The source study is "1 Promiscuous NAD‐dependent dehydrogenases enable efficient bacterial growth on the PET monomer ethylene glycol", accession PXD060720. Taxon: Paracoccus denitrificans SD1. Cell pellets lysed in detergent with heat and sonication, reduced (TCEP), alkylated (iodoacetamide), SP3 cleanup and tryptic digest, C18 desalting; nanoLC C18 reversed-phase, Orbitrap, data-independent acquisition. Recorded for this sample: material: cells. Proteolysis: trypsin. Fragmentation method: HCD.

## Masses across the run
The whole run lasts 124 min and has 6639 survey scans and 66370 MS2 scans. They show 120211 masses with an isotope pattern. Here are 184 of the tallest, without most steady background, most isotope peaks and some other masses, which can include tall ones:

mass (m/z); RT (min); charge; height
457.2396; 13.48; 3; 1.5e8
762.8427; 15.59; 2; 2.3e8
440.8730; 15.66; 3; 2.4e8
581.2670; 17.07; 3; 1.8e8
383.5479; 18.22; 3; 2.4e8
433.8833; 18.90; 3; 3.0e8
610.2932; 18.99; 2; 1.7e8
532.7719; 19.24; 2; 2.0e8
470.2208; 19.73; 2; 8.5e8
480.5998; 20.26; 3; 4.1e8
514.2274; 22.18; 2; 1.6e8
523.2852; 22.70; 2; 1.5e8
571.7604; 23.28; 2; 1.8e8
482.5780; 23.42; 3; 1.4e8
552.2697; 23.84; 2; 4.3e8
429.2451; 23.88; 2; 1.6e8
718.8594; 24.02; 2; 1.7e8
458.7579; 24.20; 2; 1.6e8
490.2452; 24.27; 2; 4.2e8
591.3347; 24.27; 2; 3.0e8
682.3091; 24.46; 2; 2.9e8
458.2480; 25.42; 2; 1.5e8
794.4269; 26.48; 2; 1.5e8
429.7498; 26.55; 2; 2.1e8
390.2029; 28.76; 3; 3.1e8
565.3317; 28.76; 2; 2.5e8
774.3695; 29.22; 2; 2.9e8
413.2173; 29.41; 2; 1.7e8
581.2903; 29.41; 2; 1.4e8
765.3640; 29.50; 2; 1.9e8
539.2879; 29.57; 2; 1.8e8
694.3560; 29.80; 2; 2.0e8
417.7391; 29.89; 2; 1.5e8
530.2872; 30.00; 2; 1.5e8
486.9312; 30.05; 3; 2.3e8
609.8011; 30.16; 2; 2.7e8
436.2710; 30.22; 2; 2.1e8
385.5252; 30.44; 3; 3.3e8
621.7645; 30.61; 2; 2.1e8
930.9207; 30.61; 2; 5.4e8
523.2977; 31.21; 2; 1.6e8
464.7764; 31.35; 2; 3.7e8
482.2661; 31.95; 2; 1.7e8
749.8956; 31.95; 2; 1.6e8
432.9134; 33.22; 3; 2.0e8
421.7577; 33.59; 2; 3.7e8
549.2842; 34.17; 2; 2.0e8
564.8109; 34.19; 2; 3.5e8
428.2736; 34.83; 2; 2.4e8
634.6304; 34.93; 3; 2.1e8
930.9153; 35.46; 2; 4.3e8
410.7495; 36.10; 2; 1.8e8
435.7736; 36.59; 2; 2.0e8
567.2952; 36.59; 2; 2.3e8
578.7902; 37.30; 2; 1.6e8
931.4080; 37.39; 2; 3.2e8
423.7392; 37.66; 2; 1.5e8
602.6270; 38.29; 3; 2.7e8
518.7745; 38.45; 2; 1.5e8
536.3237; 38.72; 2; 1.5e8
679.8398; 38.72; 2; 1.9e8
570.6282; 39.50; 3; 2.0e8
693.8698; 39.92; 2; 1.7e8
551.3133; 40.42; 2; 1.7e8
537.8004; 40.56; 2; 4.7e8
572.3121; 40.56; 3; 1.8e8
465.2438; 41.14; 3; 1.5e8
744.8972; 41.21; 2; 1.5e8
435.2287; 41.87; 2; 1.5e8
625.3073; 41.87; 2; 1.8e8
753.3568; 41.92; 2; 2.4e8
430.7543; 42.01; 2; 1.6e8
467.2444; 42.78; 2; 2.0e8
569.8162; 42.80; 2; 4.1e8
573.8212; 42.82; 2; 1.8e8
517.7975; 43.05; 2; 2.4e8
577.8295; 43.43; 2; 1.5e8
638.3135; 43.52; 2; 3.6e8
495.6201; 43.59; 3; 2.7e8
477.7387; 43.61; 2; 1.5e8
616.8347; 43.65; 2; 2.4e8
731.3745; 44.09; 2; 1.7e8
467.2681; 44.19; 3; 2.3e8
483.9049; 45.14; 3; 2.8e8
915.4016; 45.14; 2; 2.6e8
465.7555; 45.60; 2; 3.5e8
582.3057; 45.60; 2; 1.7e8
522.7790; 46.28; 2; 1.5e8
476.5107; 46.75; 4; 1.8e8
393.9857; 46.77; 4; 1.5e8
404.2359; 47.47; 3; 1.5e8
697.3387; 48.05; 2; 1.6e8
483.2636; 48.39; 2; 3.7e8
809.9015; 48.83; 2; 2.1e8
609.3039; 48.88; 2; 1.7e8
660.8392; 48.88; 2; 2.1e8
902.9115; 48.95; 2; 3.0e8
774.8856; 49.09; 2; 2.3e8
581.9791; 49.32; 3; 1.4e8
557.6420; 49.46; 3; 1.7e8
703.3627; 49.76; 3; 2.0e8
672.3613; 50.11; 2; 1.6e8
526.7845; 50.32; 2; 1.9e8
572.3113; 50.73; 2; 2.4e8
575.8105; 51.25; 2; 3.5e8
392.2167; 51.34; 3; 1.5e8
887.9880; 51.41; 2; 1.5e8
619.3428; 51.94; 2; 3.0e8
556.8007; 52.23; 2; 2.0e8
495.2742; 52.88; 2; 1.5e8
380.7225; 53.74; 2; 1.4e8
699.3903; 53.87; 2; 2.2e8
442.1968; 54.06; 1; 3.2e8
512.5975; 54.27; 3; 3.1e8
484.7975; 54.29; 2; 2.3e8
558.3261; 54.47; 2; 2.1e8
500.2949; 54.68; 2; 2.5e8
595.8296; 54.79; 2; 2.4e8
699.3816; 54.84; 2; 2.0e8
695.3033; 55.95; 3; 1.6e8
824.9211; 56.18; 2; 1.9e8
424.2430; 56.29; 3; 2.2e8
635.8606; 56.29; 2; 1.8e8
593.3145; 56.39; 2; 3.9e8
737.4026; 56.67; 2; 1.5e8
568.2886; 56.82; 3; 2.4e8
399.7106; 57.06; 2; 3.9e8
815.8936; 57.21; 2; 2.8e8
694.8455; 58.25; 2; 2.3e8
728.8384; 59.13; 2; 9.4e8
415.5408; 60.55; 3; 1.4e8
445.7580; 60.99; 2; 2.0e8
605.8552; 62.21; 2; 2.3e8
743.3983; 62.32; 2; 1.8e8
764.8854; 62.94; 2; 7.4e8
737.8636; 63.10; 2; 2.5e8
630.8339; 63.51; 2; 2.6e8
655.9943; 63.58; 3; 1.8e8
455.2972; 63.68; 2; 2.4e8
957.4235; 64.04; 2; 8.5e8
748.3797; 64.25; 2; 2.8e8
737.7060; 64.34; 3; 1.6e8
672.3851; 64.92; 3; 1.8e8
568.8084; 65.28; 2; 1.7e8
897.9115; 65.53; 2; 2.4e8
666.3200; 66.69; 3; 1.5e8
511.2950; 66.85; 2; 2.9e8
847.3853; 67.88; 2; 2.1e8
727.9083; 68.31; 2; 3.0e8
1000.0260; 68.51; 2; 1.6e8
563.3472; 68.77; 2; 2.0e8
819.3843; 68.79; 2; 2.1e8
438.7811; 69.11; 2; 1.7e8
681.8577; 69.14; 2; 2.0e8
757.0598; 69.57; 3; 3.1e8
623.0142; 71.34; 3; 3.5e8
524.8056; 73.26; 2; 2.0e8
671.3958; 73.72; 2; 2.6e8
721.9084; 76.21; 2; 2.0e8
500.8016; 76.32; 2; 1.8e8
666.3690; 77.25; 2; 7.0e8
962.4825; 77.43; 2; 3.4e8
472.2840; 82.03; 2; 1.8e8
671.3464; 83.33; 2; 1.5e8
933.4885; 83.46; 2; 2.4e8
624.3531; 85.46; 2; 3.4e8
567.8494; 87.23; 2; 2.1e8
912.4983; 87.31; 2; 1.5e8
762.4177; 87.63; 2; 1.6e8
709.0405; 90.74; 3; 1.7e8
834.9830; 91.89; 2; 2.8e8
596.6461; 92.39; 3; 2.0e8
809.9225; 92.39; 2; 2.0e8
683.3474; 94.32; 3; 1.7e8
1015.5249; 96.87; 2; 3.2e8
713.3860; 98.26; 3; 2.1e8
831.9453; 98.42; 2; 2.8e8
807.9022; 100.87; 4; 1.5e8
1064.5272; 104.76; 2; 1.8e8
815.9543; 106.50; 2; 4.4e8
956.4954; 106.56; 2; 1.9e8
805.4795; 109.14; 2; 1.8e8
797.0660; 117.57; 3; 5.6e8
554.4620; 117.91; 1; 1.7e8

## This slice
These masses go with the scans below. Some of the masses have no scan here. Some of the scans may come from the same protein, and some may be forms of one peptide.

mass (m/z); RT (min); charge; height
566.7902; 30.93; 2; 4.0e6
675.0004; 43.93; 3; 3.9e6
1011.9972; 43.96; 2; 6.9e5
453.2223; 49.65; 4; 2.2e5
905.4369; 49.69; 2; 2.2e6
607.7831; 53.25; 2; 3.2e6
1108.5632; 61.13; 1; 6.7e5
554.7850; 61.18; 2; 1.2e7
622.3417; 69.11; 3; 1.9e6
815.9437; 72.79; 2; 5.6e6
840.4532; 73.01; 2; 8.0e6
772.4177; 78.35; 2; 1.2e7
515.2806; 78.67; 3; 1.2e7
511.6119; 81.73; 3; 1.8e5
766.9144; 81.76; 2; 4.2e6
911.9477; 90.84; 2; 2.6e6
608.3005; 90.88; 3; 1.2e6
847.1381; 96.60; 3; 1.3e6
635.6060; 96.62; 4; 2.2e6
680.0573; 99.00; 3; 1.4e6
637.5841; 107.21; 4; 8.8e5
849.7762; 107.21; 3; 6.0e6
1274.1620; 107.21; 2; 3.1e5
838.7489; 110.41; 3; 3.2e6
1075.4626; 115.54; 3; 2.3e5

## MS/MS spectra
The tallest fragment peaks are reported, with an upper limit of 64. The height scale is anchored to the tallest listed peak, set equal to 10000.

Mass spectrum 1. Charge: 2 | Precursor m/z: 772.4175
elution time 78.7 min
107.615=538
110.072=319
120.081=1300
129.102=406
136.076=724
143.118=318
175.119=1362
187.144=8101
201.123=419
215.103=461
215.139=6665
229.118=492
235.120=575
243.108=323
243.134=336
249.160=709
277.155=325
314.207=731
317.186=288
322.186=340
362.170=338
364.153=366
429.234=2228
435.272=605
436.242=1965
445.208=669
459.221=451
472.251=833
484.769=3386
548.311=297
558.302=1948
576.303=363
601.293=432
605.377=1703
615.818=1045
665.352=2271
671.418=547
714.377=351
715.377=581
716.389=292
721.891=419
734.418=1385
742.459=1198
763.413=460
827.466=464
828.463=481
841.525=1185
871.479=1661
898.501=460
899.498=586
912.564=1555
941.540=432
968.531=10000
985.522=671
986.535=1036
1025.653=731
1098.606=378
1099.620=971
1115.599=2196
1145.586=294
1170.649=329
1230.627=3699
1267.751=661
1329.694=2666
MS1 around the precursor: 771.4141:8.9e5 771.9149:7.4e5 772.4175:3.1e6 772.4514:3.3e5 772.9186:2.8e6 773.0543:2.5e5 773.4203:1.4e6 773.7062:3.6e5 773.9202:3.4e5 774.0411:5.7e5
Potential peptides: {"TIVDFPHEGILFR": 0.99}
From: Adenine phosphoribosyltransferase (apt, A1B843)
Peaks accounted for:
  968.531 y(8)
  187.144 a(2)
  215.139 b(2)
  1230.627 y(10)
  484.769 y(8)++
  1329.694 y(11)
  665.352 y(11)++
  429.234 b(4)
  1115.599 y(9)
  436.242 y(7)++
  558.302 y(9)++
  605.377 y(5)
  871.479 y(7)
  734.418 y(6)
  175.119 y(1)
  120.081 F immonium
  615.818 y(10)++
  314.207 b(3)
  435.272 y(3)
  235.120 PH internal
  215.103 VD internal
  763.413 precursor-H2O++
  459.221 VDFP internal
  721.891 y(12)++
  576.303 b(5)
  322.186 y(2)
  362.170 VDF internal
  110.072 H immonium
  548.311 a(5)
Further peaks fit a co-eluting peptide: LYGGQLAVAGNIIVR [z=2] - b(2) 277.155, y(6) 671.418, y(7) 742.459, y(8) 841.525, y(9) 912.564, y(10) 1025.653, y(13) 1267.751

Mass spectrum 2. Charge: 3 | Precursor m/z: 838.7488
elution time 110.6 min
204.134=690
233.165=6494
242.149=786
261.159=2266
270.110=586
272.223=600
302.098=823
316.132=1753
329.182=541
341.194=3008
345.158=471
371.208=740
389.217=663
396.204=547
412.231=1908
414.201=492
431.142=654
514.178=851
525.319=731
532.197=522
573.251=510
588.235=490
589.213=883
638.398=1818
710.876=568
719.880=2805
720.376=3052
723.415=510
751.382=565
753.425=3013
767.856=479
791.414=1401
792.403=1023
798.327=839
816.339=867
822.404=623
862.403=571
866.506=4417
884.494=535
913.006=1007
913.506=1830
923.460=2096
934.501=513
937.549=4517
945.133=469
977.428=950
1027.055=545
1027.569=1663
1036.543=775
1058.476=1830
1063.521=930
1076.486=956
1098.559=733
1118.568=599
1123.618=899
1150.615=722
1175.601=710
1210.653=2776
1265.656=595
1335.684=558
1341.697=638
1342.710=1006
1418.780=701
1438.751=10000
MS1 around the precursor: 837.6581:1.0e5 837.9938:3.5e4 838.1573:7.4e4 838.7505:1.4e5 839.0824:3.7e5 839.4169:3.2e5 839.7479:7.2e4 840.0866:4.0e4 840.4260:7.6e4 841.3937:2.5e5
Potential peptides: {"FLQGTEDADVPMSWALDLLAHGK": 0.99}
From: Palmitoyl-protein thioesterase ABHD10, mitochondrial (Pden_0956, A1B0M3)
Peaks accounted for:
  1438.751 y(13)
  233.165 a(2)
  937.549 y(9)
  866.506 y(8)
  720.376 y(13)++ isotope
  753.425 y(7)
  341.194 y(3)
  719.880 y(13)++
  1210.653 y(11)
  261.159 b(2)
  412.231 y(4)
  1058.476 b(10)-H2O
  638.398 y(6)
  316.132 PMS internal
  1342.710 y(12) isotope
  1076.486 b(10)
  977.428 b(9)
  1063.521 y(20)++
  1123.618 y(10)
  302.098 DAD internal
  242.149 LQ internal
  371.208 b(3)-H2O
  525.319 y(5)
  204.134 y(2)
  389.217 b(3)
  431.142 EDAD internal
  1341.697 y(12)
  862.403 b(8)
  710.876 y(13)-H2O++
  573.251 PMSWA internal
  345.158 SWA internal

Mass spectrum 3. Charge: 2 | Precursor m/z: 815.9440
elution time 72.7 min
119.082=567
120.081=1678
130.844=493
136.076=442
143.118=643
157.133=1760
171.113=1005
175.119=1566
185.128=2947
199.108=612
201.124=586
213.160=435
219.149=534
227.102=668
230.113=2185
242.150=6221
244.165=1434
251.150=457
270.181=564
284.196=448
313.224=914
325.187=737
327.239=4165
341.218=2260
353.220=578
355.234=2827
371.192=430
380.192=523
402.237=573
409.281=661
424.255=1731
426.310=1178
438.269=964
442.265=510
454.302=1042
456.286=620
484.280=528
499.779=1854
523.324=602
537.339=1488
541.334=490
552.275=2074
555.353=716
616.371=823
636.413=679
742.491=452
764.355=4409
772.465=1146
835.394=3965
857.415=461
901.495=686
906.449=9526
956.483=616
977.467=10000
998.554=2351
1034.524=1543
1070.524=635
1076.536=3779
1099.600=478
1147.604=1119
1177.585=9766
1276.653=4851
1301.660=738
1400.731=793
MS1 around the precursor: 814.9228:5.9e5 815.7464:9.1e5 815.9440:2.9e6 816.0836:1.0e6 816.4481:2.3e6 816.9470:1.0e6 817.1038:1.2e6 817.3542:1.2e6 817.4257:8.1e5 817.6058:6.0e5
Potential peptides: {"LAGLVTVAAAPDFTER": 0.99}
From: Palmitoyl-protein thioesterase ABHD10, mitochondrial (Pden_0956, A1B0M3)
Peaks accounted for:
  977.467 y(9)
  1177.585 y(11)
  242.150 b(3)
  1276.653 y(12)
  764.355 y(6)
  327.239 a(4)
  835.394 y(7)
  1076.536 y(10)
  185.128 b(2)
  355.234 b(4)
  341.218 AGLV internal
  552.275 y(4)
  157.133 a(2)
  120.081 F immonium
  175.119 y(1)
  537.339 b(6)-H2O
  426.310 a(5)
  454.302 b(5)
  171.113 GL internal
  555.353 b(6)
  636.413 b(7)-H2O
  143.118 GL-CO internal
  201.124 VT internal
  270.181 GLV internal
  213.160 LV internal

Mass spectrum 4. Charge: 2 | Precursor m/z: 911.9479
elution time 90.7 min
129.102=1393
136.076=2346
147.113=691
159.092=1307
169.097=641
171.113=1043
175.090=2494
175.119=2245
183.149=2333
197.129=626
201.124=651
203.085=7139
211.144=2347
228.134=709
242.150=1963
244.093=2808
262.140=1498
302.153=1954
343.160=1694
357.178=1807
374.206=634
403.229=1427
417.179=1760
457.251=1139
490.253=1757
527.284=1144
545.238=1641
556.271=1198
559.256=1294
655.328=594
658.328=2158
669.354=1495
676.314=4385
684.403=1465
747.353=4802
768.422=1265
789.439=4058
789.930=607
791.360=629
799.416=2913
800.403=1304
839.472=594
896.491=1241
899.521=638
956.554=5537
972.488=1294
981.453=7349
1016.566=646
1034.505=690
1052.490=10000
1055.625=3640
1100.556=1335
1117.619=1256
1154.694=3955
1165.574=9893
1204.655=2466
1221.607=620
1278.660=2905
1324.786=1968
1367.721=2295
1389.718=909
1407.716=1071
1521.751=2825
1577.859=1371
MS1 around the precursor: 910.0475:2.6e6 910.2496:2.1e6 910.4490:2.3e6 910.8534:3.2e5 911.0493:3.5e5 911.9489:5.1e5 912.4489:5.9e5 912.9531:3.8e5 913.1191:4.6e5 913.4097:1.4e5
Potential peptides: {"MAVDQLLAAYAGEDIDK": 0.99}
From: Adenine phosphoribosyltransferase (apt, A1B843)
Peaks accounted for:
  1052.490 y(10)
  1165.574 y(11)
  981.453 y(9)
  203.085 b(2)
  747.353 y(7)
  676.314 y(6)
  1278.660 y(12)
  1521.751 y(14)
  244.093 DQ internal
  175.090 a(2)
  136.076 Y immonium
  658.328 b(6)
  242.150 QL internal
  302.153 b(3)
  357.178 DQL internal
  417.179 b(4)
  490.253 y(4)
  343.160 VDQ internal
  545.238 b(5)
  262.140 y(2)
  129.102 y(1)-H2O
  171.113 AV internal
  147.113 y(1)

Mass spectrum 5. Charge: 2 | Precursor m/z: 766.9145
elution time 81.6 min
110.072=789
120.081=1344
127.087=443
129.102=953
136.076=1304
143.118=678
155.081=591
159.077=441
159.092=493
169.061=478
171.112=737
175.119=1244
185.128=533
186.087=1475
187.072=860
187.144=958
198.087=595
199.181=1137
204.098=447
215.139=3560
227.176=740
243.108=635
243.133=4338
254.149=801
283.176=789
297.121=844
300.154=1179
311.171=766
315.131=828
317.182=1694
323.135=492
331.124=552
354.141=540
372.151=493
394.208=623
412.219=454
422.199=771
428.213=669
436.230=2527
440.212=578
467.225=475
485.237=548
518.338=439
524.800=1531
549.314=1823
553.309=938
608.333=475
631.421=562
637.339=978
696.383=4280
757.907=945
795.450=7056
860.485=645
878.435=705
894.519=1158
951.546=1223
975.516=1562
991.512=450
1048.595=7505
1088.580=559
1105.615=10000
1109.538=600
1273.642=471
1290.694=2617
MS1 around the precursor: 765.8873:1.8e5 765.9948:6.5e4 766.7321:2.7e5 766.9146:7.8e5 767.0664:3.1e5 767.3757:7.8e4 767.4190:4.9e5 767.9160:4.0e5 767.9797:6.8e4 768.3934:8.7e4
Potential peptides: {"IEGQGPGVVFLGGFR": 0.99}
From: Palmitoyl-protein thioesterase ABHD10, mitochondrial (Pden_0956, A1B0M3)
Peaks accounted for:
  1105.615 y(11)
  1048.595 y(10)
  795.450 y(7)
  243.133 b(2)
  696.383 y(6)
  215.139 a(2)
  1290.694 y(13)
  436.230 y(4)
  549.314 y(5)
  524.800 y(10)++
  186.087 GQ internal
  120.081 F immonium
  175.119 y(1)
  951.546 y(9)
  300.154 b(3)
  894.519 y(8)
  637.339 y(13)-NH3++
  757.907 precursor-H2O++
  553.309 y(11)++
  187.072 EG internal
  297.121 EGQ-H2O internal
  315.131 EGQ internal
  254.149 PGV internal
  311.171 GPGV internal
  171.112 LG internal
  143.118 LG-CO internal
  428.213 b(4)
  243.108 GQG internal
  155.081 GP internal
  1088.580 y(11)-NH3
  485.237 b(5)
  372.151 EGQG internal
  169.061 EG-H2O internal
  467.225 b(5)-H2O
  127.087 GP-CO internal
  159.077 EG-CO internal

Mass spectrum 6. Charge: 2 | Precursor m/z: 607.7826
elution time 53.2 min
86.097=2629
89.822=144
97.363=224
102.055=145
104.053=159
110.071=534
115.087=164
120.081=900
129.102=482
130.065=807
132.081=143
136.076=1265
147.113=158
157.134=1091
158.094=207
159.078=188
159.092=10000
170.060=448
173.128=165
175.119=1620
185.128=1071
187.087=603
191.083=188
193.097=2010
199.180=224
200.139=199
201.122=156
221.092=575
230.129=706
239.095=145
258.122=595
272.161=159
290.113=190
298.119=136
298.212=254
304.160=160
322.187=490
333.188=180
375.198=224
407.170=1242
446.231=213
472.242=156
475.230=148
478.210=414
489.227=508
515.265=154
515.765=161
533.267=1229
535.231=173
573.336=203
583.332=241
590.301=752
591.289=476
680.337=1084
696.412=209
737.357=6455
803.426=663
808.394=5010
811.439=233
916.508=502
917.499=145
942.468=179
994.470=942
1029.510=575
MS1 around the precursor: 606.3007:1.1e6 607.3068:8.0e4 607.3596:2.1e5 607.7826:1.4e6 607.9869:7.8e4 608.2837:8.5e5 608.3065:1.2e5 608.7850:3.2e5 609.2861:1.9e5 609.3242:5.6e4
Potential peptides: {"GYWAGFSAAER": 0.99}
From: Palmitoyl-protein thioesterase ABHD10, mitochondrial (Pden_0956, A1B0M3)
Peaks accounted for:
  159.092 W immonium
  737.357 y(7)
  808.394 y(8)
  193.097 a(2)
  175.119 y(1)
  136.076 Y immonium
  407.170 b(3)
  533.267 y(5)
  680.337 y(6)
  994.470 y(9)
  120.081 F immonium
  230.129 WA-CO internal
  258.122 WA internal
  221.092 b(2)
  489.227 y(9)-NH3++
  478.210 b(4)
  375.198 y(3)
  446.231 y(4)
  158.094 y(1)-NH3
  159.078 SA internal
  535.231 b(5)
  304.160 y(2)
  515.265 y(5)-H2O
  102.055 E immonium

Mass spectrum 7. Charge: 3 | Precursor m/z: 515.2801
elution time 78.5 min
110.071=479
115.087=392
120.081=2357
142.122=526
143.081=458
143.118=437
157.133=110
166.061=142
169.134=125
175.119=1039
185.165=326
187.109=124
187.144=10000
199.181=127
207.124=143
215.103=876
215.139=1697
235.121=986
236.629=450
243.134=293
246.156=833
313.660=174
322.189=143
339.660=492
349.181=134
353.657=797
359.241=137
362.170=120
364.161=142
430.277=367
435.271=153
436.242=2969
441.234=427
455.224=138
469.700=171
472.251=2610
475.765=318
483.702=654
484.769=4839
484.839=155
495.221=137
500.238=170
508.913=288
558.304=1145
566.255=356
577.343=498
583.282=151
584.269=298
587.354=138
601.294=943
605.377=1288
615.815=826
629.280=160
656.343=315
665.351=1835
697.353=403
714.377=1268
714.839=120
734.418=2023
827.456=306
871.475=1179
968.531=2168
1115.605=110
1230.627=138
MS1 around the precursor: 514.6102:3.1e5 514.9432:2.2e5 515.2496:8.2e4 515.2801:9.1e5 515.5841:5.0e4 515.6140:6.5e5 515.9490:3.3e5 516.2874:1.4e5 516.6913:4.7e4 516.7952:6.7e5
The same neutral mass as scan 1, in a different charge state and at about the same time. Shared peaks include scan 1's y(7)++, y(8), y(8)++, y(9), y(9)++, y(10), y(10)++ and y(11)++.
Potential peptides: {"TIVDFPHEGILFR": 0.99}
From: Adenine phosphoribosyltransferase (apt, A1B843)
Peaks accounted for:
  187.144 a(2)
  484.769 y(8)++
  436.242 y(7)++
  120.081 F immonium
  968.531 y(8)
  734.418 y(6)
  665.351 y(11)++
  215.139 b(2)
  605.377 y(5)
  871.475 y(7)
  558.304 y(9)++
  175.119 y(1)
  235.121 PH internal
  215.103 VD internal
  615.815 y(10)++
  110.071 H immonium
  475.765 y(8)-H2O++
  656.343 y(11)-H2O++
  435.271 y(3)
  207.124 PH-CO internal
  322.189 y(2)
  364.161 PHE internal
  1230.627 y(10)
  187.109 VD-CO internal
  362.170 VDF internal
  1115.605 y(9)

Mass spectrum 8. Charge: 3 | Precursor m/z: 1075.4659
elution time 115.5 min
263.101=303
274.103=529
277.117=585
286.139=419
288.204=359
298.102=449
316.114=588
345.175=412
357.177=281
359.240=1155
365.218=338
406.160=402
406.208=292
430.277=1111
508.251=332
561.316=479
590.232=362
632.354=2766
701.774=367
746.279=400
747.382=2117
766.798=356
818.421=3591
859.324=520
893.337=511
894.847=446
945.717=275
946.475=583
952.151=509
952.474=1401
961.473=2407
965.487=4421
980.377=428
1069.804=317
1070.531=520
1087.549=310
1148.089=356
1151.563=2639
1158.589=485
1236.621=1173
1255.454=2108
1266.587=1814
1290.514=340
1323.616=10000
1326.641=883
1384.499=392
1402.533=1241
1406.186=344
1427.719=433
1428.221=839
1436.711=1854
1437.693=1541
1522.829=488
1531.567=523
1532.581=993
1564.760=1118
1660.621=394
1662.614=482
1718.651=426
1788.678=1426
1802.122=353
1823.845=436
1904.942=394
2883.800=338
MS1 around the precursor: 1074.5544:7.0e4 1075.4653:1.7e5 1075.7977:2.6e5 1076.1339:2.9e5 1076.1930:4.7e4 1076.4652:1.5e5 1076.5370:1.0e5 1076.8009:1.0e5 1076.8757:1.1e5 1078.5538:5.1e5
Potential peptides: {"FDYSGHGESSGMFEEGAIGDWFADAMAAIR": 0.99}
From: Palmitoyl-protein thioesterase ABHD10, mitochondrial (Pden_0956, A1B0M3)
Peaks accounted for:
  1323.616 y(12)
  965.487 y(9)
  818.421 y(8)
  632.354 y(6)
  1151.563 y(10)
  747.382 y(7)
  1255.454 b(12)
  1436.711 y(13)
  1266.587 y(11)
  1788.678 b(17)
  1402.533 b(13)
  359.240 y(3)
  1564.760 y(15)
  430.277 y(4)
  316.114 EEG internal
  277.117 FE internal
  274.103 GES internal
  1531.567 b(14)
  859.324 b(16)++
  893.337 b(8)
  561.316 y(5)
  298.102 EEG-H2O internal
  894.847 b(17)++
  980.377 b(9)
  286.139 IGD internal
  406.160 FEE internal
  746.279 b(7)-H2O
  1660.621 b(15)
  701.774 b(13)++
  288.204 y(2)
  263.101 b(2)
  357.177 AIGD internal

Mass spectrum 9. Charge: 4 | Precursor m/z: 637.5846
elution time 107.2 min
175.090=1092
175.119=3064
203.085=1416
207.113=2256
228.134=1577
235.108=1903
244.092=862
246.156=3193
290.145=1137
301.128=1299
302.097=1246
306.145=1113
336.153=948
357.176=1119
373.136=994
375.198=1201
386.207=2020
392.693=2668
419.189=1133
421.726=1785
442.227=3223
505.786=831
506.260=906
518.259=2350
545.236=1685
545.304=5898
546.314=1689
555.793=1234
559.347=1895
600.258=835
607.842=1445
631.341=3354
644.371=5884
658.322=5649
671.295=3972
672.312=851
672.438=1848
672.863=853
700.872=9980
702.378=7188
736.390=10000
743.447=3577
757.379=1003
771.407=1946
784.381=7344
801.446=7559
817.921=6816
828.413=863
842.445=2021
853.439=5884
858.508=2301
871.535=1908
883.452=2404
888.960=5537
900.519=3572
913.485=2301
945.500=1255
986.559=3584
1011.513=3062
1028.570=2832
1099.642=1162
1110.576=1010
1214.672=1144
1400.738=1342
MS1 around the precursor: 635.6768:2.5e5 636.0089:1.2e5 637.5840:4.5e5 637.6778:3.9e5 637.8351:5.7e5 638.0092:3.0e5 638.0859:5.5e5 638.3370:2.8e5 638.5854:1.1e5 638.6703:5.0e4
Compared with scan 4, the neutral mass is about 724.43 Da heavier. Recurring here: scan 4's b(2), b(5) and b(6). Shifted by that mass: that scan's y(1) to 871.535 (y(8) here), y(2) to 986.559 (y(9) here), y(4) to 1214.672 (y(11) here), y(6) to 1400.738 (y(13) here).
Potential peptides: {"MAVDQLLAAYAGEDIDKVVGLEAR": 0.99}
From: Adenine phosphoribosyltransferase (apt, A1B843)
Peaks accounted for:
  736.390 y(14)++
  700.872 y(13)++
  817.921 y(15)++
  545.304 y(5)
  644.371 y(6)
  853.439 y(16)++
  658.322 b(6)
  888.960 y(17)++
  986.559 y(9)
  743.447 y(7)
  246.156 y(2)
  175.119 y(1)
  913.485 b(9)
  207.113 AY-CO internal
  842.445 b(8)
  771.407 b(7)
  871.535 y(8)
  235.108 AY internal
  545.236 b(5)
  607.842 y(11)++
  203.085 b(2)
  1400.738 y(13)
  945.500 y(18)++
  302.097 GED internal
  375.198 y(3)
  1099.642 y(10)
  1214.672 y(11)
  357.176 DQL internal
  306.145 AAY internal
  175.090 a(2)
  373.136 AGED internal
  244.092 DQ internal

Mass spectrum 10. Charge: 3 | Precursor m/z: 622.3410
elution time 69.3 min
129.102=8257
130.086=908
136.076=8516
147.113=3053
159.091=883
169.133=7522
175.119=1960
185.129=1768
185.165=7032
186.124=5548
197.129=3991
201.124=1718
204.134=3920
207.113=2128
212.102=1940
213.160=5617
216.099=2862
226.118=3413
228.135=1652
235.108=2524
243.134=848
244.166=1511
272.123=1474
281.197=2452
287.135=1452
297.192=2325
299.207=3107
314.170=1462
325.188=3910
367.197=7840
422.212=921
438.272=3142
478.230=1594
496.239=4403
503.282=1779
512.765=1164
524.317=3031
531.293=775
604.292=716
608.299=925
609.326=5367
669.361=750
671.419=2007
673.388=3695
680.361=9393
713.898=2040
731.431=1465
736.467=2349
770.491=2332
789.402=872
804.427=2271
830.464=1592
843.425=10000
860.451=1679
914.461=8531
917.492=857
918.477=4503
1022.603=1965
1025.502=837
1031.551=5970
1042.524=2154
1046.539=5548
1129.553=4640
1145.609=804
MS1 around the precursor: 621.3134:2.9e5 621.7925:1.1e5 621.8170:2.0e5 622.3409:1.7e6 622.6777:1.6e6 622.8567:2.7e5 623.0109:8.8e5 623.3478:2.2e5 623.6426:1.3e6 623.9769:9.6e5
Potential peptides: {"GKLPGAVISQAYALEYGK": 0.99}
From: Adenine phosphoribosyltransferase (apt, A1B843)
Peaks accounted for:
  843.425 y(7)
  680.361 y(6)
  914.461 y(8)
  136.076 Y immonium
  129.102 y(1)-H2O
  367.197 y(3)
  185.165 VI-CO internal
  213.160 VI internal
  186.124 b(2)
  609.326 y(5)
  1129.553 y(10)
  496.239 y(4)
  204.134 y(2)
  325.188 PGAV internal
  226.118 PGA internal
  438.272 PGAVI internal
  299.207 b(3)
  147.113 y(1)
  524.317 b(6)
  216.099 SQ internal
  235.108 AY internal
  281.197 b(3)-H2O
  736.467 b(8)
  1042.524 y(9)
  207.113 AY-CO internal
  1022.603 b(11)
  185.129 AL internal
  201.124 IS internal
  228.135 GAV internal
  478.230 y(4)-H2O
  314.170 ALE internal
  287.135 SQA internal
  422.212 y(7)++
  130.086 y(1)-NH3
  243.134 LE internal
  1025.502 y(9)-NH3

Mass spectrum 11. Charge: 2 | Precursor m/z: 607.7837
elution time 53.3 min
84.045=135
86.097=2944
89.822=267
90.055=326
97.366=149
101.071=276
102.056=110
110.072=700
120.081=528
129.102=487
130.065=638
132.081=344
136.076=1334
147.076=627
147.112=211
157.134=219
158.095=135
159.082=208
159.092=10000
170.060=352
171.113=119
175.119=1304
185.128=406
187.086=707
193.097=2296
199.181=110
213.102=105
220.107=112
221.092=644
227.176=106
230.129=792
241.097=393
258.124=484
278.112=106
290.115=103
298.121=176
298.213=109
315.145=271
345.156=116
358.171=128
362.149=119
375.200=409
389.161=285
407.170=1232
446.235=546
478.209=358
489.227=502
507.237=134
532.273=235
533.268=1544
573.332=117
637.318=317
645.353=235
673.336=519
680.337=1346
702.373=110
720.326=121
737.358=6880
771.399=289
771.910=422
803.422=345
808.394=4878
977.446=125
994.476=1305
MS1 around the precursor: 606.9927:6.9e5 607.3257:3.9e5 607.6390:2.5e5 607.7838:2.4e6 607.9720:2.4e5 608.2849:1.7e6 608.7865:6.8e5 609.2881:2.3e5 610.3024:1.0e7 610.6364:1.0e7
The same precursor as scan 6 and at about the same time. The peaks in common include scan 6's y(1), y(3), y(4), y(5), y(6), y(7), y(8) and y(9).
Potential peptides: {"GYWAGFSAAER": 0.99}
From: Palmitoyl-protein thioesterase ABHD10, mitochondrial (Pden_0956, A1B0M3)
Peaks accounted for:
  159.092 W immonium
  737.358 y(7)
  808.394 y(8)
  193.097 a(2)
  533.268 y(5)
  680.337 y(6)
  136.076 Y immonium
  994.476 y(9)
  175.119 y(1)
  407.170 b(3)
  230.129 WA-CO internal
  221.092 b(2)
  446.235 y(4)
  120.081 F immonium
  489.227 y(9)-NH3++
  258.124 WA internal
  375.200 y(3)
  478.209 b(4)
  389.161 b(3)-H2O
  315.145 WAG internal
  158.095 y(1)-NH3
  84.045 E-H2O immonium
  358.171 y(3)-NH3
  977.446 y(9)-NH3
  720.326 y(7)-NH3
  102.056 E immonium

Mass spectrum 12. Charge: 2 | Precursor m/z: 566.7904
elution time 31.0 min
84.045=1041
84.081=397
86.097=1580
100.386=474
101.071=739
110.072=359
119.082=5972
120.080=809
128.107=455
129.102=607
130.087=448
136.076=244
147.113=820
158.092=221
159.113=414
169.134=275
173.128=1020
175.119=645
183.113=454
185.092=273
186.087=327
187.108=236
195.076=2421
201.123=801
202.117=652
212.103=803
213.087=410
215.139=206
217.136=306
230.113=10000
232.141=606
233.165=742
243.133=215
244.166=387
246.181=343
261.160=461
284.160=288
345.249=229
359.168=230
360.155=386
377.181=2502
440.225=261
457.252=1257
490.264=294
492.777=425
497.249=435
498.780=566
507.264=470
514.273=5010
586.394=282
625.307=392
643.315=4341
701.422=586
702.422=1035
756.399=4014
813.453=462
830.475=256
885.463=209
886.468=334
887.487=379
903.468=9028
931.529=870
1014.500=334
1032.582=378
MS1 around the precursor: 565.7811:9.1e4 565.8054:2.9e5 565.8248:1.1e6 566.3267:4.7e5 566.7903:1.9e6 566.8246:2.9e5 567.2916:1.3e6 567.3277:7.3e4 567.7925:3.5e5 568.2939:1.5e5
Potential peptides: {"TQFLEGPQGR": 0.99}
From: Palmitoyl-protein thioesterase ABHD10, mitochondrial (Pden_0956, A1B0M3)
Peaks accounted for:
  230.113 b(2)
  903.468 y(8)
  514.273 y(5)
  643.315 y(6)
  756.399 y(7)
  377.181 b(3)
  86.097 L/I immonium
  457.252 y(4)
  84.045 E-H2O immonium
  120.080 F immonium
  212.103 b(2)-H2O
  233.165 FL-CO internal
  101.071 Q immonium
  202.117 a(2)
  175.119 y(1)
  232.141 y(2)
  507.264 y(9)-H2O++
  261.160 FL internal
  497.249 y(5)-NH3
  213.087 b(2)-NH3
  625.307 y(6)-H2O
  360.155 b(3)-NH3
  1014.500 y(9)-NH3
  186.087 QG internal
  490.264 b(4)
  440.225 y(4)-NH3
  359.168 b(3)-H2O
  158.092 y(1)-NH3
  243.133 LE internal
  885.463 y(8)-H2O
  215.139 LE-CO internal

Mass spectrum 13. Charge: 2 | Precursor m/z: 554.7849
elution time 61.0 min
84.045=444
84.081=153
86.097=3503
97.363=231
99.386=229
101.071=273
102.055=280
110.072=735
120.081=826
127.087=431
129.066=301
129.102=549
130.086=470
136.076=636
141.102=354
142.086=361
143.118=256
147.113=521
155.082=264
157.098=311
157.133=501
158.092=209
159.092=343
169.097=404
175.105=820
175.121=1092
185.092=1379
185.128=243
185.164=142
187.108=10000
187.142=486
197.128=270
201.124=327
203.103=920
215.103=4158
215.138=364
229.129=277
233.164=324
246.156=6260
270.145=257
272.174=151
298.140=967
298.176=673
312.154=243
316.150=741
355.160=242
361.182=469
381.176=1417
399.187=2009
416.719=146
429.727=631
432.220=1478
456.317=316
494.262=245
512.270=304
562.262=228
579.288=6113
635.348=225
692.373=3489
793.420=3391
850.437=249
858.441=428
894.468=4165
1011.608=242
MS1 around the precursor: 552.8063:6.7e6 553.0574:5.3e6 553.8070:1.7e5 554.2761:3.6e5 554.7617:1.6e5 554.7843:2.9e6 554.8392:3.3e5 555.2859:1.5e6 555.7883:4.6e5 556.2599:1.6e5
Potential peptides: {"DVTTLFADAR": 0.99}
From: Adenine phosphoribosyltransferase (apt, A1B843)
Peaks accounted for:
  187.108 a(2)
  246.156 y(2)
  579.288 y(5)
  894.468 y(8)
  215.103 b(2)
  86.097 L/I immonium
  692.373 y(6)
  793.420 y(7)
  399.187 b(4)-H2O
  432.220 y(4)
  185.092 TT-H2O internal
  175.121 y(1)
  298.140 b(3)-H2O
  203.103 TT internal
  120.081 F immonium
  316.150 b(3)
  187.142 TL-CO internal
  361.182 y(3)
  215.138 TL internal
  201.124 VT internal
  512.270 b(5)-H2O
  229.129 y(2)-NH3
  197.128 TL-H2O internal
  562.262 y(5)-NH3
  158.092 y(1)-NH3

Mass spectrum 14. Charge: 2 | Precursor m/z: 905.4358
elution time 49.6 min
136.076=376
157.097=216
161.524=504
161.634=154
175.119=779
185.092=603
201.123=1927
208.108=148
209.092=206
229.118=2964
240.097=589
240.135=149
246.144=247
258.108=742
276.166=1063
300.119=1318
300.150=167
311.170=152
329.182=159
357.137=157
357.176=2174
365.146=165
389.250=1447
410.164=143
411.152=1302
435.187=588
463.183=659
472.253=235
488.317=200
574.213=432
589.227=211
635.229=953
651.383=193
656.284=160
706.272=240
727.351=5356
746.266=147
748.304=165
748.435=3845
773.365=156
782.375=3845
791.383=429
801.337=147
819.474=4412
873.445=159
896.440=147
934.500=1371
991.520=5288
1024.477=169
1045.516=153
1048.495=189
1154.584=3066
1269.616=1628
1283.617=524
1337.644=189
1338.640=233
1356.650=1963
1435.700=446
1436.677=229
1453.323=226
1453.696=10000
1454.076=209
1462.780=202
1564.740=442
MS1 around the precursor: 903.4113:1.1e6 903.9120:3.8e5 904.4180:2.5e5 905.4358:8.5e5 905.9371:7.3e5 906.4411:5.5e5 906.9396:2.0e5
Potential peptides: {"VEQPSDYGDAPYVITR": 0.99}
From: Palmitoyl-protein thioesterase ABHD10, mitochondrial (Pden_0956, A1B0M3)
Peaks accounted for:
  1453.696 y(13)
  727.351 y(13)++
  991.520 y(9)
  819.474 y(7)
  748.435 y(6)
  782.375 y(14)-H2O++
  1154.584 y(10)
  229.118 b(2)
  357.176 b(3)
  1356.650 y(12)
  201.123 a(2)
  1269.616 y(11)
  389.250 y(3)
  934.500 y(8)
  300.119 PSD internal
  276.166 y(2)
  635.229 PSDYGD internal
  175.119 y(1)
  258.108 EQ internal
  463.183 PSDY internal
  185.092 PS internal
  240.097 EQ-H2O internal
  1564.740 y(14)-NH3
  791.383 y(14)++
  136.076 Y immonium
  1338.640 y(12)-H2O
  1436.677 y(13)-NH3
  157.097 PS-CO internal
  488.317 y(4)
  651.383 y(5)
  656.284 b(6)
  329.182 a(3)
  801.337 b(7)-H2O

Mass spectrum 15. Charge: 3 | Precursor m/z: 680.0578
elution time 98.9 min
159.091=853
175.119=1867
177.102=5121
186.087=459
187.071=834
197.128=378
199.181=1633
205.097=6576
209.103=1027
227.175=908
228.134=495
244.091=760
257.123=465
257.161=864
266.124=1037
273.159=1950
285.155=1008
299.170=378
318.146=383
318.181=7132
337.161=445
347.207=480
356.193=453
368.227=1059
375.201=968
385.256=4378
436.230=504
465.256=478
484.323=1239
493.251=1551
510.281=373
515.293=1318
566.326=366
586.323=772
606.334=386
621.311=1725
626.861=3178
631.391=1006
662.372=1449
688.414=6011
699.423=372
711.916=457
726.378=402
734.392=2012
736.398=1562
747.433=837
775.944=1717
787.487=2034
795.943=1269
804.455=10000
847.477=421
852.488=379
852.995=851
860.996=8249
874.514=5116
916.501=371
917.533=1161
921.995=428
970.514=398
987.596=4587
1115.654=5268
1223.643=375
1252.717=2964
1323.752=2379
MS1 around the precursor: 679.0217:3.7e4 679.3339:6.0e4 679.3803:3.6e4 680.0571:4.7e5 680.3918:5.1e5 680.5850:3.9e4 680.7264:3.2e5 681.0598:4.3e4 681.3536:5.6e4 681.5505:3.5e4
Potential peptides: {"GFILGGAVAHQLSVGFVPIR": 0.99}
From: Adenine phosphoribosyltransferase (apt, A1B843)
Peaks accounted for:
  804.455 y(16)++
  860.996 y(17)++
  318.181 b(3)
  205.097 b(2)
  688.414 y(6)
  1115.654 y(10)
  177.102 a(2)
  874.514 y(8)
  987.596 y(9)
  385.256 y(3)
  626.861 y(11)++
  1252.717 y(11)
  1323.752 y(12)
  787.487 y(7)
  175.119 y(1)
  775.944 y(15)++
  199.181 IL-CO internal
  795.943 y(16)-NH3++
  484.323 y(4)
  917.533 y(18)++
  368.227 y(3)-NH3
  266.124 HQ internal
  209.103 AH internal
  285.155 GGAV internal
  631.391 y(5)
  227.175 IL internal
  747.433 y(14)++
  436.230 VAHQ internal
  228.134 LGG internal
  186.087 GGA internal
  711.916 y(13)++
  337.161 AHQ internal
  852.488 y(17)-NH3++
  299.170 LGGA internal
  197.128 VP internal

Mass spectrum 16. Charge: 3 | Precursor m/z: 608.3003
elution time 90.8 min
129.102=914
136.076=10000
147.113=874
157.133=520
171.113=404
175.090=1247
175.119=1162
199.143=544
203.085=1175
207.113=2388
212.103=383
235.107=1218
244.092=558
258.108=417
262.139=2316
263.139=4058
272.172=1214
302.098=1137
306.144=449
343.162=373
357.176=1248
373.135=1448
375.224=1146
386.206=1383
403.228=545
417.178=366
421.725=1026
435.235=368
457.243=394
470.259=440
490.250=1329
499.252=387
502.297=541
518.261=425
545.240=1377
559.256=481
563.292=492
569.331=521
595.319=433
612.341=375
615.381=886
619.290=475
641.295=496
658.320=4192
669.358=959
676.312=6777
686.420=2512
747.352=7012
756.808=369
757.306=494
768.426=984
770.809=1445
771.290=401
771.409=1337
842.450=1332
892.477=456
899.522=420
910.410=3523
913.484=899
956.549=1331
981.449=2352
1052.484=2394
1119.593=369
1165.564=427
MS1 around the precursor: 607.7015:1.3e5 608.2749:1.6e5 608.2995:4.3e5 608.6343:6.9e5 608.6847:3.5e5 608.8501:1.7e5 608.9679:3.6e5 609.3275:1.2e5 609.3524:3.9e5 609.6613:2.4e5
The same neutral mass as scan 4, at another charge and at about the same time. Shared peaks include scan 4's y(1), y(2), y(4), y(6), y(7), y(9), y(10) and y(11).
Potential peptides: {"MAVDQLLAAYAGEDIDK": 0.99}
From: Adenine phosphoribosyltransferase (apt, A1B843)
Peaks accounted for:
  136.076 Y immonium
  747.352 y(7)
  676.312 y(6)
  658.320 b(6)
  910.410 y(8)
  1052.484 y(10)
  207.113 AY-CO internal
  981.449 y(9)
  262.139 y(2)
  373.135 AGED internal
  545.240 b(5)
  771.409 b(7)
  842.450 b(8)
  490.250 y(4)
  357.176 DQL internal
  175.090 a(2)
  235.107 AY internal
  203.085 b(2)
  375.224 y(3)
  302.098 GED internal
  129.102 y(1)-H2O
  913.484 b(9)
  147.113 y(1)
  244.092 DQ internal
  641.295 b(6)-NH3
  619.290 y(5)
  306.144 AAY internal
  470.259 DQLL internal
  1165.564 y(11)
  258.108 AGE internal
  171.113 AV internal
  343.162 VDQ internal
  417.178 b(4)

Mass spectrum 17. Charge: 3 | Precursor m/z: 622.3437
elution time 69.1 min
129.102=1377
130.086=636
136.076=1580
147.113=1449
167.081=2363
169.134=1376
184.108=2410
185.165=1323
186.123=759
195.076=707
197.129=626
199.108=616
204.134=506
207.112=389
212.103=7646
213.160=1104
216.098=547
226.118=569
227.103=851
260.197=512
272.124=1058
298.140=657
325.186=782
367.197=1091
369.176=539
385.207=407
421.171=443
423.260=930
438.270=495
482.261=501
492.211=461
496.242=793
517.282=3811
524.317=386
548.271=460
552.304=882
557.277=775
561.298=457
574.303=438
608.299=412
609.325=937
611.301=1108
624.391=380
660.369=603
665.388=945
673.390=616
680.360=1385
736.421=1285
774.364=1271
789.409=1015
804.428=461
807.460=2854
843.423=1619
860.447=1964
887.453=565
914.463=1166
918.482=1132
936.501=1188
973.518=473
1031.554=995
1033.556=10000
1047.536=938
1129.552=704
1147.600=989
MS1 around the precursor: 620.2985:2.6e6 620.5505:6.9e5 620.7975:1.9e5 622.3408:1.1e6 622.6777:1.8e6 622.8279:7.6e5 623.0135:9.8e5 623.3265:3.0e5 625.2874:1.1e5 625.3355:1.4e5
Same precursor as scan 10 and at about the same time. Shared peaks include scan 10's y(2), y(3), y(4), y(5), y(6), y(7), y(8) and y(10).
Potential peptides: {"GKLPGAVISQAYALEYGK": 0.99}
From: Adenine phosphoribosyltransferase (apt, A1B843)
Peaks accounted for:
  843.423 y(7)
  136.076 Y immonium
  147.113 y(1)
  680.360 y(6)
  129.102 y(1)-H2O
  914.463 y(8)
  367.197 y(3)
  609.325 y(5)
  496.242 y(4)
  186.123 b(2)
  1129.552 y(10)
  130.086 y(1)-NH3
  204.134 y(2)
  524.317 b(6)
Further peaks fit a co-eluting peptide: GDVIAEVADLSR [z=2] - b(3) 272.124, b(4) 385.207, y(5) 561.298, y(6) 660.369, y(7) 789.409, y(8) 860.447

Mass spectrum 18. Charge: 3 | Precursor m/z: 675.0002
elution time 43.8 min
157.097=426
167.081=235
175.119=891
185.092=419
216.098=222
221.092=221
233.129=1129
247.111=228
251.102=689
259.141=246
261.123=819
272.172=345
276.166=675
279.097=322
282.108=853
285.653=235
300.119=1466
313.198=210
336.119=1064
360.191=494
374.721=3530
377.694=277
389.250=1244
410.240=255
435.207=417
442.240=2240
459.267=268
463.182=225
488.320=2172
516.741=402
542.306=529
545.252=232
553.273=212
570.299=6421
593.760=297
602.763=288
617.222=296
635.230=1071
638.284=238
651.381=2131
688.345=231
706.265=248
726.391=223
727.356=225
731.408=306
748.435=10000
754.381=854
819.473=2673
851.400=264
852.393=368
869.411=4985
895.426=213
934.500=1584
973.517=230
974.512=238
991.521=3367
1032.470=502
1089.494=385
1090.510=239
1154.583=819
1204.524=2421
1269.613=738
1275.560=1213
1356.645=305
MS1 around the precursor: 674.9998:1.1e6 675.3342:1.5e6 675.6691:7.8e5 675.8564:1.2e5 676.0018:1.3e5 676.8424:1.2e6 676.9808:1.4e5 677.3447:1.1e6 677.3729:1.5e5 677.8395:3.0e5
Compared with scan 14, the neutral mass is about 213.12 Da heavier. Shared peaks include scan 14's y(6), y(7), y(8), y(9), y(10), y(11), y(12) and y(13)++. Shifted by that mass: scan 14's b(2) to 442.240 (b(4) here), b(3) to 570.299 (b(5) here), b(6) to 869.411 (b(8) here).
Potential peptides: {"GRVEQPSDYGDAPYVITR": 0.99}
From: Palmitoyl-protein thioesterase ABHD10, mitochondrial (Pden_0956, A1B0M3)
Peaks accounted for:
  748.435 y(6)
  570.299 b(5)
  869.411 b(8)
  374.721 y(6)++
  991.521 y(9)
  819.473 y(7)
  1204.524 b(11)
  442.240 b(4)
  488.320 y(4)
  651.381 y(5)
  934.500 y(8)
  300.119 PSD internal
  389.250 y(3)
  1275.560 b(12)
  233.129 PY-CO internal
  635.230 PSDYGD internal
  336.119 DYG internal
  175.119 y(1)
  754.381 b(7)
  282.108 PSD-H2O internal
  261.123 PY internal
  1154.583 y(10)
  1269.613 y(11)
  251.102 DY-CO internal
  276.166 y(2)
  542.306 a(5)
  1032.470 b(9)
  360.191 PYV internal
  157.097 PS-CO internal
  185.092 PS internal
  435.207 b(8)++
  516.741 b(9)++
  1089.494 b(10)
  279.097 DY internal
  731.408 y(6)-NH3
  1356.645 y(12)
  593.760 b(11)-H2O++
  602.763 b(11)++
  377.694 b(7)++
  851.400 b(8)-H2O
  410.240 y(7)++
  259.141 y(2)-NH3
  638.284 b(12)++
  974.512 y(9)-H2O isotope
  167.081 PS-H2O internal
  285.653 b(5)++
  545.252 b(10)++
  973.517 y(9)-H2O
  463.182 PSDY internal
  727.356 y(13)++
  726.391 a(7)
  221.092 YG internal
  553.273 b(5)-NH3
  313.198 b(3)

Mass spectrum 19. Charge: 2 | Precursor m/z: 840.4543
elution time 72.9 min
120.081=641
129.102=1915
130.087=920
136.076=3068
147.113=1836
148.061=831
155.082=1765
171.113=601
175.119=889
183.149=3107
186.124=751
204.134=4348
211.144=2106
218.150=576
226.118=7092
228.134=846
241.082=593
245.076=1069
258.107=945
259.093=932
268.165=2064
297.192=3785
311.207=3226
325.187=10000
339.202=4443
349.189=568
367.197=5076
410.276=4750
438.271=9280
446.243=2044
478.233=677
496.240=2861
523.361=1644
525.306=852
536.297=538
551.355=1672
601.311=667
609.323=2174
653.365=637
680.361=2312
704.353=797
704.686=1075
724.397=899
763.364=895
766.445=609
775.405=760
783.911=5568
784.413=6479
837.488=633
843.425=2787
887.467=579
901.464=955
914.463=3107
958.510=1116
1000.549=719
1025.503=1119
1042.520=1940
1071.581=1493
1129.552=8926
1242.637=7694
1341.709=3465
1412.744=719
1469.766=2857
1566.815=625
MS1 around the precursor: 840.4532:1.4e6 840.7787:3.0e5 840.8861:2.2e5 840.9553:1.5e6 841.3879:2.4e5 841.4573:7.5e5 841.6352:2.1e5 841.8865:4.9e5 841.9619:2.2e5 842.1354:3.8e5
Relative to scan 10, this peptide measures about 185.11 Da lighter. The peaks in common include scan 10's y(3), y(4), y(5), y(6), y(7), y(8), y(9) and y(10). Shifted by that mass: that scan's b(6) to 339.202 (b(4) here), b(8) to 551.355 (b(6) here), b(11) to 837.488 (b(9) here).
Potential peptides: {"LPGAVISQAYALEYGK": 0.99}
From: Adenine phosphoribosyltransferase (apt, A1B843)
Peaks accounted for:
  325.187 PGAV internal
  438.271 b(5)
  1129.552 y(10)
  1242.637 y(11)
  226.118 PGA internal
  784.413 y(15)++ isotope
  783.911 y(15)++
  367.197 y(3)
  410.276 a(5)
  339.202 b(4)
  204.134 y(2)
  1341.709 y(12)
  311.207 a(4)
  183.149 a(2)
  914.463 y(8)
  136.076 Y immonium
  496.240 y(4)
  1469.766 y(14)
  843.425 y(7)
  680.361 y(6)
  609.323 y(5)
  211.144 b(2)
  268.165 b(3)
  1042.520 y(9)
  129.102 y(1)-H2O
  147.113 y(1)
  155.082 PG internal
  551.355 b(6)
  523.361 a(6)
  1071.581 b(11)
  130.087 y(1)-NH3
  525.306 PGAVIS internal
  228.134 GAV internal
  775.405 y(15)-NH3++
  186.124 y(2)-H2O
  1412.744 y(13)
  1000.549 b(10)
  478.233 y(4)-H2O
  837.488 b(9)
  1566.815 y(15)
  766.445 b(8)
  171.113 AV internal
  349.189 y(3)-H2O

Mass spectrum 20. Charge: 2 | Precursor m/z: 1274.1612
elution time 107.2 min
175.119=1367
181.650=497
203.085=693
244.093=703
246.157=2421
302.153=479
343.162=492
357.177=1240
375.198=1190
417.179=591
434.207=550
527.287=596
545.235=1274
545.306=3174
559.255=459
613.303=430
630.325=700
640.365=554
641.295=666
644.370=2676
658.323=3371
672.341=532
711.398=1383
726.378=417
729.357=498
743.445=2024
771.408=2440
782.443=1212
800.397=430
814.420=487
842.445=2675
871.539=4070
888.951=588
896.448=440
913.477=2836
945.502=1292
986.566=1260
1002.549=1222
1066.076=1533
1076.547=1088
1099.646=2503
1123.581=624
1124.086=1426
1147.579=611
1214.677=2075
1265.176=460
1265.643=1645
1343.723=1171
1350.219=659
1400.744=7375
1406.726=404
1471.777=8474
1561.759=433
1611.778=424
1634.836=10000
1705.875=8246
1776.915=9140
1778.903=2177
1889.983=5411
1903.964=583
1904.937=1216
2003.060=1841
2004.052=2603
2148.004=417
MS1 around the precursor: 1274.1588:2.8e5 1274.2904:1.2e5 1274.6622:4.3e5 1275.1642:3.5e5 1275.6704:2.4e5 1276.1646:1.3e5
The same neutral mass as scan 9, at another charge and at about the same time. Shared peaks include that scan's y(7), y(8), y(9), y(10), y(11), y(13), y(17)++ and y(18)++.
Potential peptides: {"MAVDQLLAAYAGEDIDKVVGLEAR": 0.99}
From: Adenine phosphoribosyltransferase (apt, A1B843)
Peaks accounted for:
  1634.836 y(15)
  1776.915 y(17)
  1471.777 y(14)
  1705.875 y(16)
  1400.744 y(13)
  1889.983 y(18)
  871.539 y(8)
  658.323 b(6)
  545.306 y(5)
  913.477 b(9)
  644.370 y(6)
  842.445 b(8)
  2004.052 y(19) isotope
  1099.646 y(10)
  771.408 b(7)
  246.157 y(2)
  1214.677 y(11)
  743.445 y(7)
  2003.060 y(19)
  1265.643 precursor-NH3++
  1066.076 y(20)++
  1124.086 y(21)++ isotope
  175.119 y(1)
  945.502 y(18)++
  545.235 b(5)
  986.566 y(9)
  357.177 DQL internal
  375.198 y(3)
  1343.723 y(12)
  1076.547 b(10)
  244.093 DQ internal
  630.325 a(6)
  203.085 b(2)
  641.295 b(6)-NH3
  1123.581 y(21)++
  1147.579 b(11)
  527.287 y(5)-H2O
  417.179 b(4)
  888.951 y(17)++
  1903.964 b(18)
  343.162 VDQ internal
  302.153 b(3)
  896.448 b(9)-NH3
  1561.759 b(15)

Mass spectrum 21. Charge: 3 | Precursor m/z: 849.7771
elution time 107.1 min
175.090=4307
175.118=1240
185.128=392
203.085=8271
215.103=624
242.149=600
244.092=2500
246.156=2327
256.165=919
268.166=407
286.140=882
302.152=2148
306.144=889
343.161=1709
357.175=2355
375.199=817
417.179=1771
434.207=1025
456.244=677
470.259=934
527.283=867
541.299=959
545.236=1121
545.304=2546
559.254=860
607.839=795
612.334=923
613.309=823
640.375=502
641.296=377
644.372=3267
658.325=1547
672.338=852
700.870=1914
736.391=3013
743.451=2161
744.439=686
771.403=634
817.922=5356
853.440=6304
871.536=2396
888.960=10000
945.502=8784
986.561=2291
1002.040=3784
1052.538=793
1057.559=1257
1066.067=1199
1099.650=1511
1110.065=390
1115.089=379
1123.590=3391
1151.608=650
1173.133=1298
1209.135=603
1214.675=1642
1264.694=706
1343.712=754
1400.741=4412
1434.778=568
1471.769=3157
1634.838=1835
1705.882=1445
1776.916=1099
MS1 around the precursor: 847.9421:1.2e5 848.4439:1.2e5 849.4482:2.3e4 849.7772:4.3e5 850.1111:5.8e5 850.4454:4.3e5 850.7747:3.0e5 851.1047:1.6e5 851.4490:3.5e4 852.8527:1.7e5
The same neutral mass as scan 9, in a different charge state and at about the same time. Recurring here: scan 9's y(11)++, y(13), y(13)++, y(14)++, y(15)++, y(16)++, y(17)++ and y(18)++.
Potential peptides: {"MAVDQLLAAYAGEDIDKVVGLEAR": 0.99}
From: Adenine phosphoribosyltransferase (apt, A1B843)
Peaks accounted for:
  888.960 y(17)++
  945.502 y(18)++
  203.085 b(2)
  853.440 y(16)++
  817.922 y(15)++
  1400.741 y(13)
  175.090 a(2)
  1002.040 y(19)++
  1123.590 y(21)++
  644.372 y(6)
  1471.769 y(14)
  736.391 y(14)++
  545.304 y(5)
  244.092 DQ internal
  871.536 y(8)
  357.175 DQL internal
  246.156 y(2)
  986.561 y(9)
  743.451 y(7)
  302.152 b(3)
  700.870 y(13)++
  1634.838 y(15)
  417.179 b(4)
  343.161 VDQ internal
  1214.675 y(11)
  658.325 b(6)
  1099.650 y(10)
  1705.882 y(16)
  1173.133 y(22)++
  1057.559 y(20)-NH3++
  175.118 y(1)
  1066.067 y(20)++
  545.236 b(5)
  1776.916 y(17)
  470.259 DQLL internal
  256.165 LAA internal
  306.144 AAY internal
  286.140 AVD internal
  375.199 y(3)
  607.839 y(11)++
  1343.712 y(12)
  456.244 VDQL internal
  771.403 b(7)
  215.103 VD internal
  242.149 QL internal
  185.128 LA internal
  1115.089 y(21)-NH3++
  641.296 b(6)-NH3

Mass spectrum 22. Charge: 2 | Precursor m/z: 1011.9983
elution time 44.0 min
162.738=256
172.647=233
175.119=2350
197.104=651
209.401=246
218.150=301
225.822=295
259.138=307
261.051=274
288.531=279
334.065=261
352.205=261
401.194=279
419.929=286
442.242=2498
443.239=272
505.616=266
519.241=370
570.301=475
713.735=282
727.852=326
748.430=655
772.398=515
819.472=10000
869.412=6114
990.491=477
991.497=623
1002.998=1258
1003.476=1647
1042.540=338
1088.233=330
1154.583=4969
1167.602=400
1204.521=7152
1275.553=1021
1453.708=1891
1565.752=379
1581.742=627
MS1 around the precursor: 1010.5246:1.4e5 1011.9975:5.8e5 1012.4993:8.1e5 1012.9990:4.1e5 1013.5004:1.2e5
Same neutral mass as scan 18, at another charge and at about the same time. Recurring here: scan 18's b(5), b(8), b(11), b(12), y(1), y(6), y(7) and y(10).
Potential peptides: {"GRVEQPSDYGDAPYVITR": 0.90}
From: Palmitoyl-protein thioesterase ABHD10, mitochondrial (Pden_0956, A1B0M3)
Peaks accounted for:
  819.472 y(7)
  1204.521 b(11)
  869.412 b(8)
  1154.583 y(10)
  442.242 b(4)
  175.119 y(1)
  1453.708 y(13)
  1003.476 precursor-NH3++
  1002.998 precursor-H2O++
  1275.553 b(12)
  748.430 y(6)
  197.104 b(2)-NH3
  1581.742 y(14)
  570.301 b(5)
  259.138 y(2)-NH3

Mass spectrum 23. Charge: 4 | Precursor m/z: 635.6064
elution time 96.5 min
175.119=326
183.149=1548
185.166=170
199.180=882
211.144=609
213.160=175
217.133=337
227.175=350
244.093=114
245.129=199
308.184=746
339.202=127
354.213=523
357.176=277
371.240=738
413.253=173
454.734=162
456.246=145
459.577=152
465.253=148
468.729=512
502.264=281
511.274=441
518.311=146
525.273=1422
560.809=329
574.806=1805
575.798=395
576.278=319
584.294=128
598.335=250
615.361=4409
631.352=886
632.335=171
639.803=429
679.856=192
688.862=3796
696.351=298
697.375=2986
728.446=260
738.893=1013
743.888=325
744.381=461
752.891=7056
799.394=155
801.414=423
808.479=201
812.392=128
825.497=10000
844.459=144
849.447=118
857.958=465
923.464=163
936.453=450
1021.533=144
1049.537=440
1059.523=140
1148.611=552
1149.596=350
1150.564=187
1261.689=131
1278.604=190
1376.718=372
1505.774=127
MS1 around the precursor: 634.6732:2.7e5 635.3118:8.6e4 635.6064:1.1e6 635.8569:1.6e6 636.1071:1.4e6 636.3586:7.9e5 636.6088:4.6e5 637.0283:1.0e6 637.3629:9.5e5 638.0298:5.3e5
Potential peptides: {"LIEDGRDHLVLDQPLPLPFPVR": 0.99}
From: Palmitoyl-protein thioesterase ABHD10, mitochondrial (Pden_0956, A1B0M3)
Peaks accounted for:
  825.497 y(7)
  752.891 b(13)++
  615.361 y(5)
  688.862 b(12)++
  574.806 b(10)++
  183.149 PL-CO internal
  525.273 b(9)++
  631.352 b(11)++
  199.180 a(2)
  308.184 y(5)++
  371.240 y(3)
  211.144 PL internal
  1148.611 b(10)
  354.213 y(3)-NH3
  468.729 b(8)++
  857.958 b(15)++
  744.381 b(13)-NH3++
  936.453 b(8)
  1049.537 b(9)
  801.414 b(14)++
  1376.718 b(12)
  227.175 b(2)
  217.133 PF-CO internal
  175.119 y(1)
  743.888 b(13)-H2O++
  502.264 b(13)+++
  357.176 LDQ internal
  728.446 y(6)
  598.335 y(5)-NH3
  808.479 y(7)-NH3
  245.129 PF internal
  679.856 b(12)-H2O++
  213.160 LV internal
  413.253 y(7)++
  185.166 LV-CO internal
  799.394 b(7)
  459.577 b(12)+++
  518.311 y(4)
  456.246 VLDQ internal
  1261.689 b(11)
  339.202 QPL internal
  849.447 b(15)-NH3++
  244.093 DQ internal

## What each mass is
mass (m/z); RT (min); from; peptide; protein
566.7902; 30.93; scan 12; TQFLEGPQGR; Palmitoyl-protein thioesterase ABHD10, mitochondrial (A1B0M3)
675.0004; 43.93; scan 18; GRVEQPSDYGDAPYVITR; Palmitoyl-protein thioesterase ABHD10, mitochondrial (A1B0M3)
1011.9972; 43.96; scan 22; GRVEQPSDYGDAPYVITR; Palmitoyl-protein thioesterase ABHD10, mitochondrial (A1B0M3)
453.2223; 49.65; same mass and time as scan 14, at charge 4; VEQPSDYGDAPYVITR; Palmitoyl-protein thioesterase ABHD10, mitochondrial (A1B0M3)
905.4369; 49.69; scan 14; VEQPSDYGDAPYVITR; Palmitoyl-protein thioesterase ABHD10, mitochondrial (A1B0M3)
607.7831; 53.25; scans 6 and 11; GYWAGFSAAER; Palmitoyl-protein thioesterase ABHD10, mitochondrial (A1B0M3)
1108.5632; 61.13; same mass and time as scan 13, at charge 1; DVTTLFADAR; apt
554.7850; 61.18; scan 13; DVTTLFADAR; apt
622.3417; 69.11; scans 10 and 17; GKLPGAVISQAYALEYGK; apt
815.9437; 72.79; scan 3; LAGLVTVAAAPDFTER; Palmitoyl-protein thioesterase ABHD10, mitochondrial (A1B0M3)
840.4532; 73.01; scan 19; LPGAVISQAYALEYGK; apt
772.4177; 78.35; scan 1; TIVDFPHEGILFR; apt
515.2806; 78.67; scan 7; TIVDFPHEGILFR; apt
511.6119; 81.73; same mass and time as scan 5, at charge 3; IEGQGPGVVFLGGFR; Palmitoyl-protein thioesterase ABHD10, mitochondrial (A1B0M3)
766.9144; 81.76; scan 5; IEGQGPGVVFLGGFR; Palmitoyl-protein thioesterase ABHD10, mitochondrial (A1B0M3)
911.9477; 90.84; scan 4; MAVDQLLAAYAGEDIDK; apt
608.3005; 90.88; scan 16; MAVDQLLAAYAGEDIDK; apt
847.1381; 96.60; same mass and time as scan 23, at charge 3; LIEDGRDHLVLDQPLPLPFPVR; Palmitoyl-protein thioesterase ABHD10, mitochondrial (A1B0M3)
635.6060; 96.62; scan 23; LIEDGRDHLVLDQPLPLPFPVR; Palmitoyl-protein thioesterase ABHD10, mitochondrial (A1B0M3)
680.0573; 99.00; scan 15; GFILGGAVAHQLSVGFVPIR; apt
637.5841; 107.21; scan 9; MAVDQLLAAYAGEDIDKVVGLEAR; apt
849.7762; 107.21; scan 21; MAVDQLLAAYAGEDIDKVVGLEAR; apt
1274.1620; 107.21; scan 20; MAVDQLLAAYAGEDIDKVVGLEAR; apt
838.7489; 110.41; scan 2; FLQGTEDADVPMSWALDLLAHGK; Palmitoyl-protein thioesterase ABHD10, mitochondrial (A1B0M3)
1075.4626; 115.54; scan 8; FDYSGHGESSGMFEEGAIGDWFADAMAAIR; Palmitoyl-protein thioesterase ABHD10, mitochondrial (A1B0M3)

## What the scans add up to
- Scans 1, 4, 7, 9, 10, 13, 15, 16, 17, 19, 20 and 21: 7 peptides of Adenine phosphoribosyltransferase (apt, A1B843). These scans cover residues 21-43, 47-90 and 93-110 of its 187 residues.
- Scans 2, 3, 5, 6, 8, 11, 12, 14, 18, 22 and 23: 9 peptides of Palmitoyl-protein thioesterase ABHD10, mitochondrial (Pden_0956, A1B0M3). These scans cover residues 2-11, 18-32, 57-86, 116-142, 149-166 and 168-212 of its 249 residues.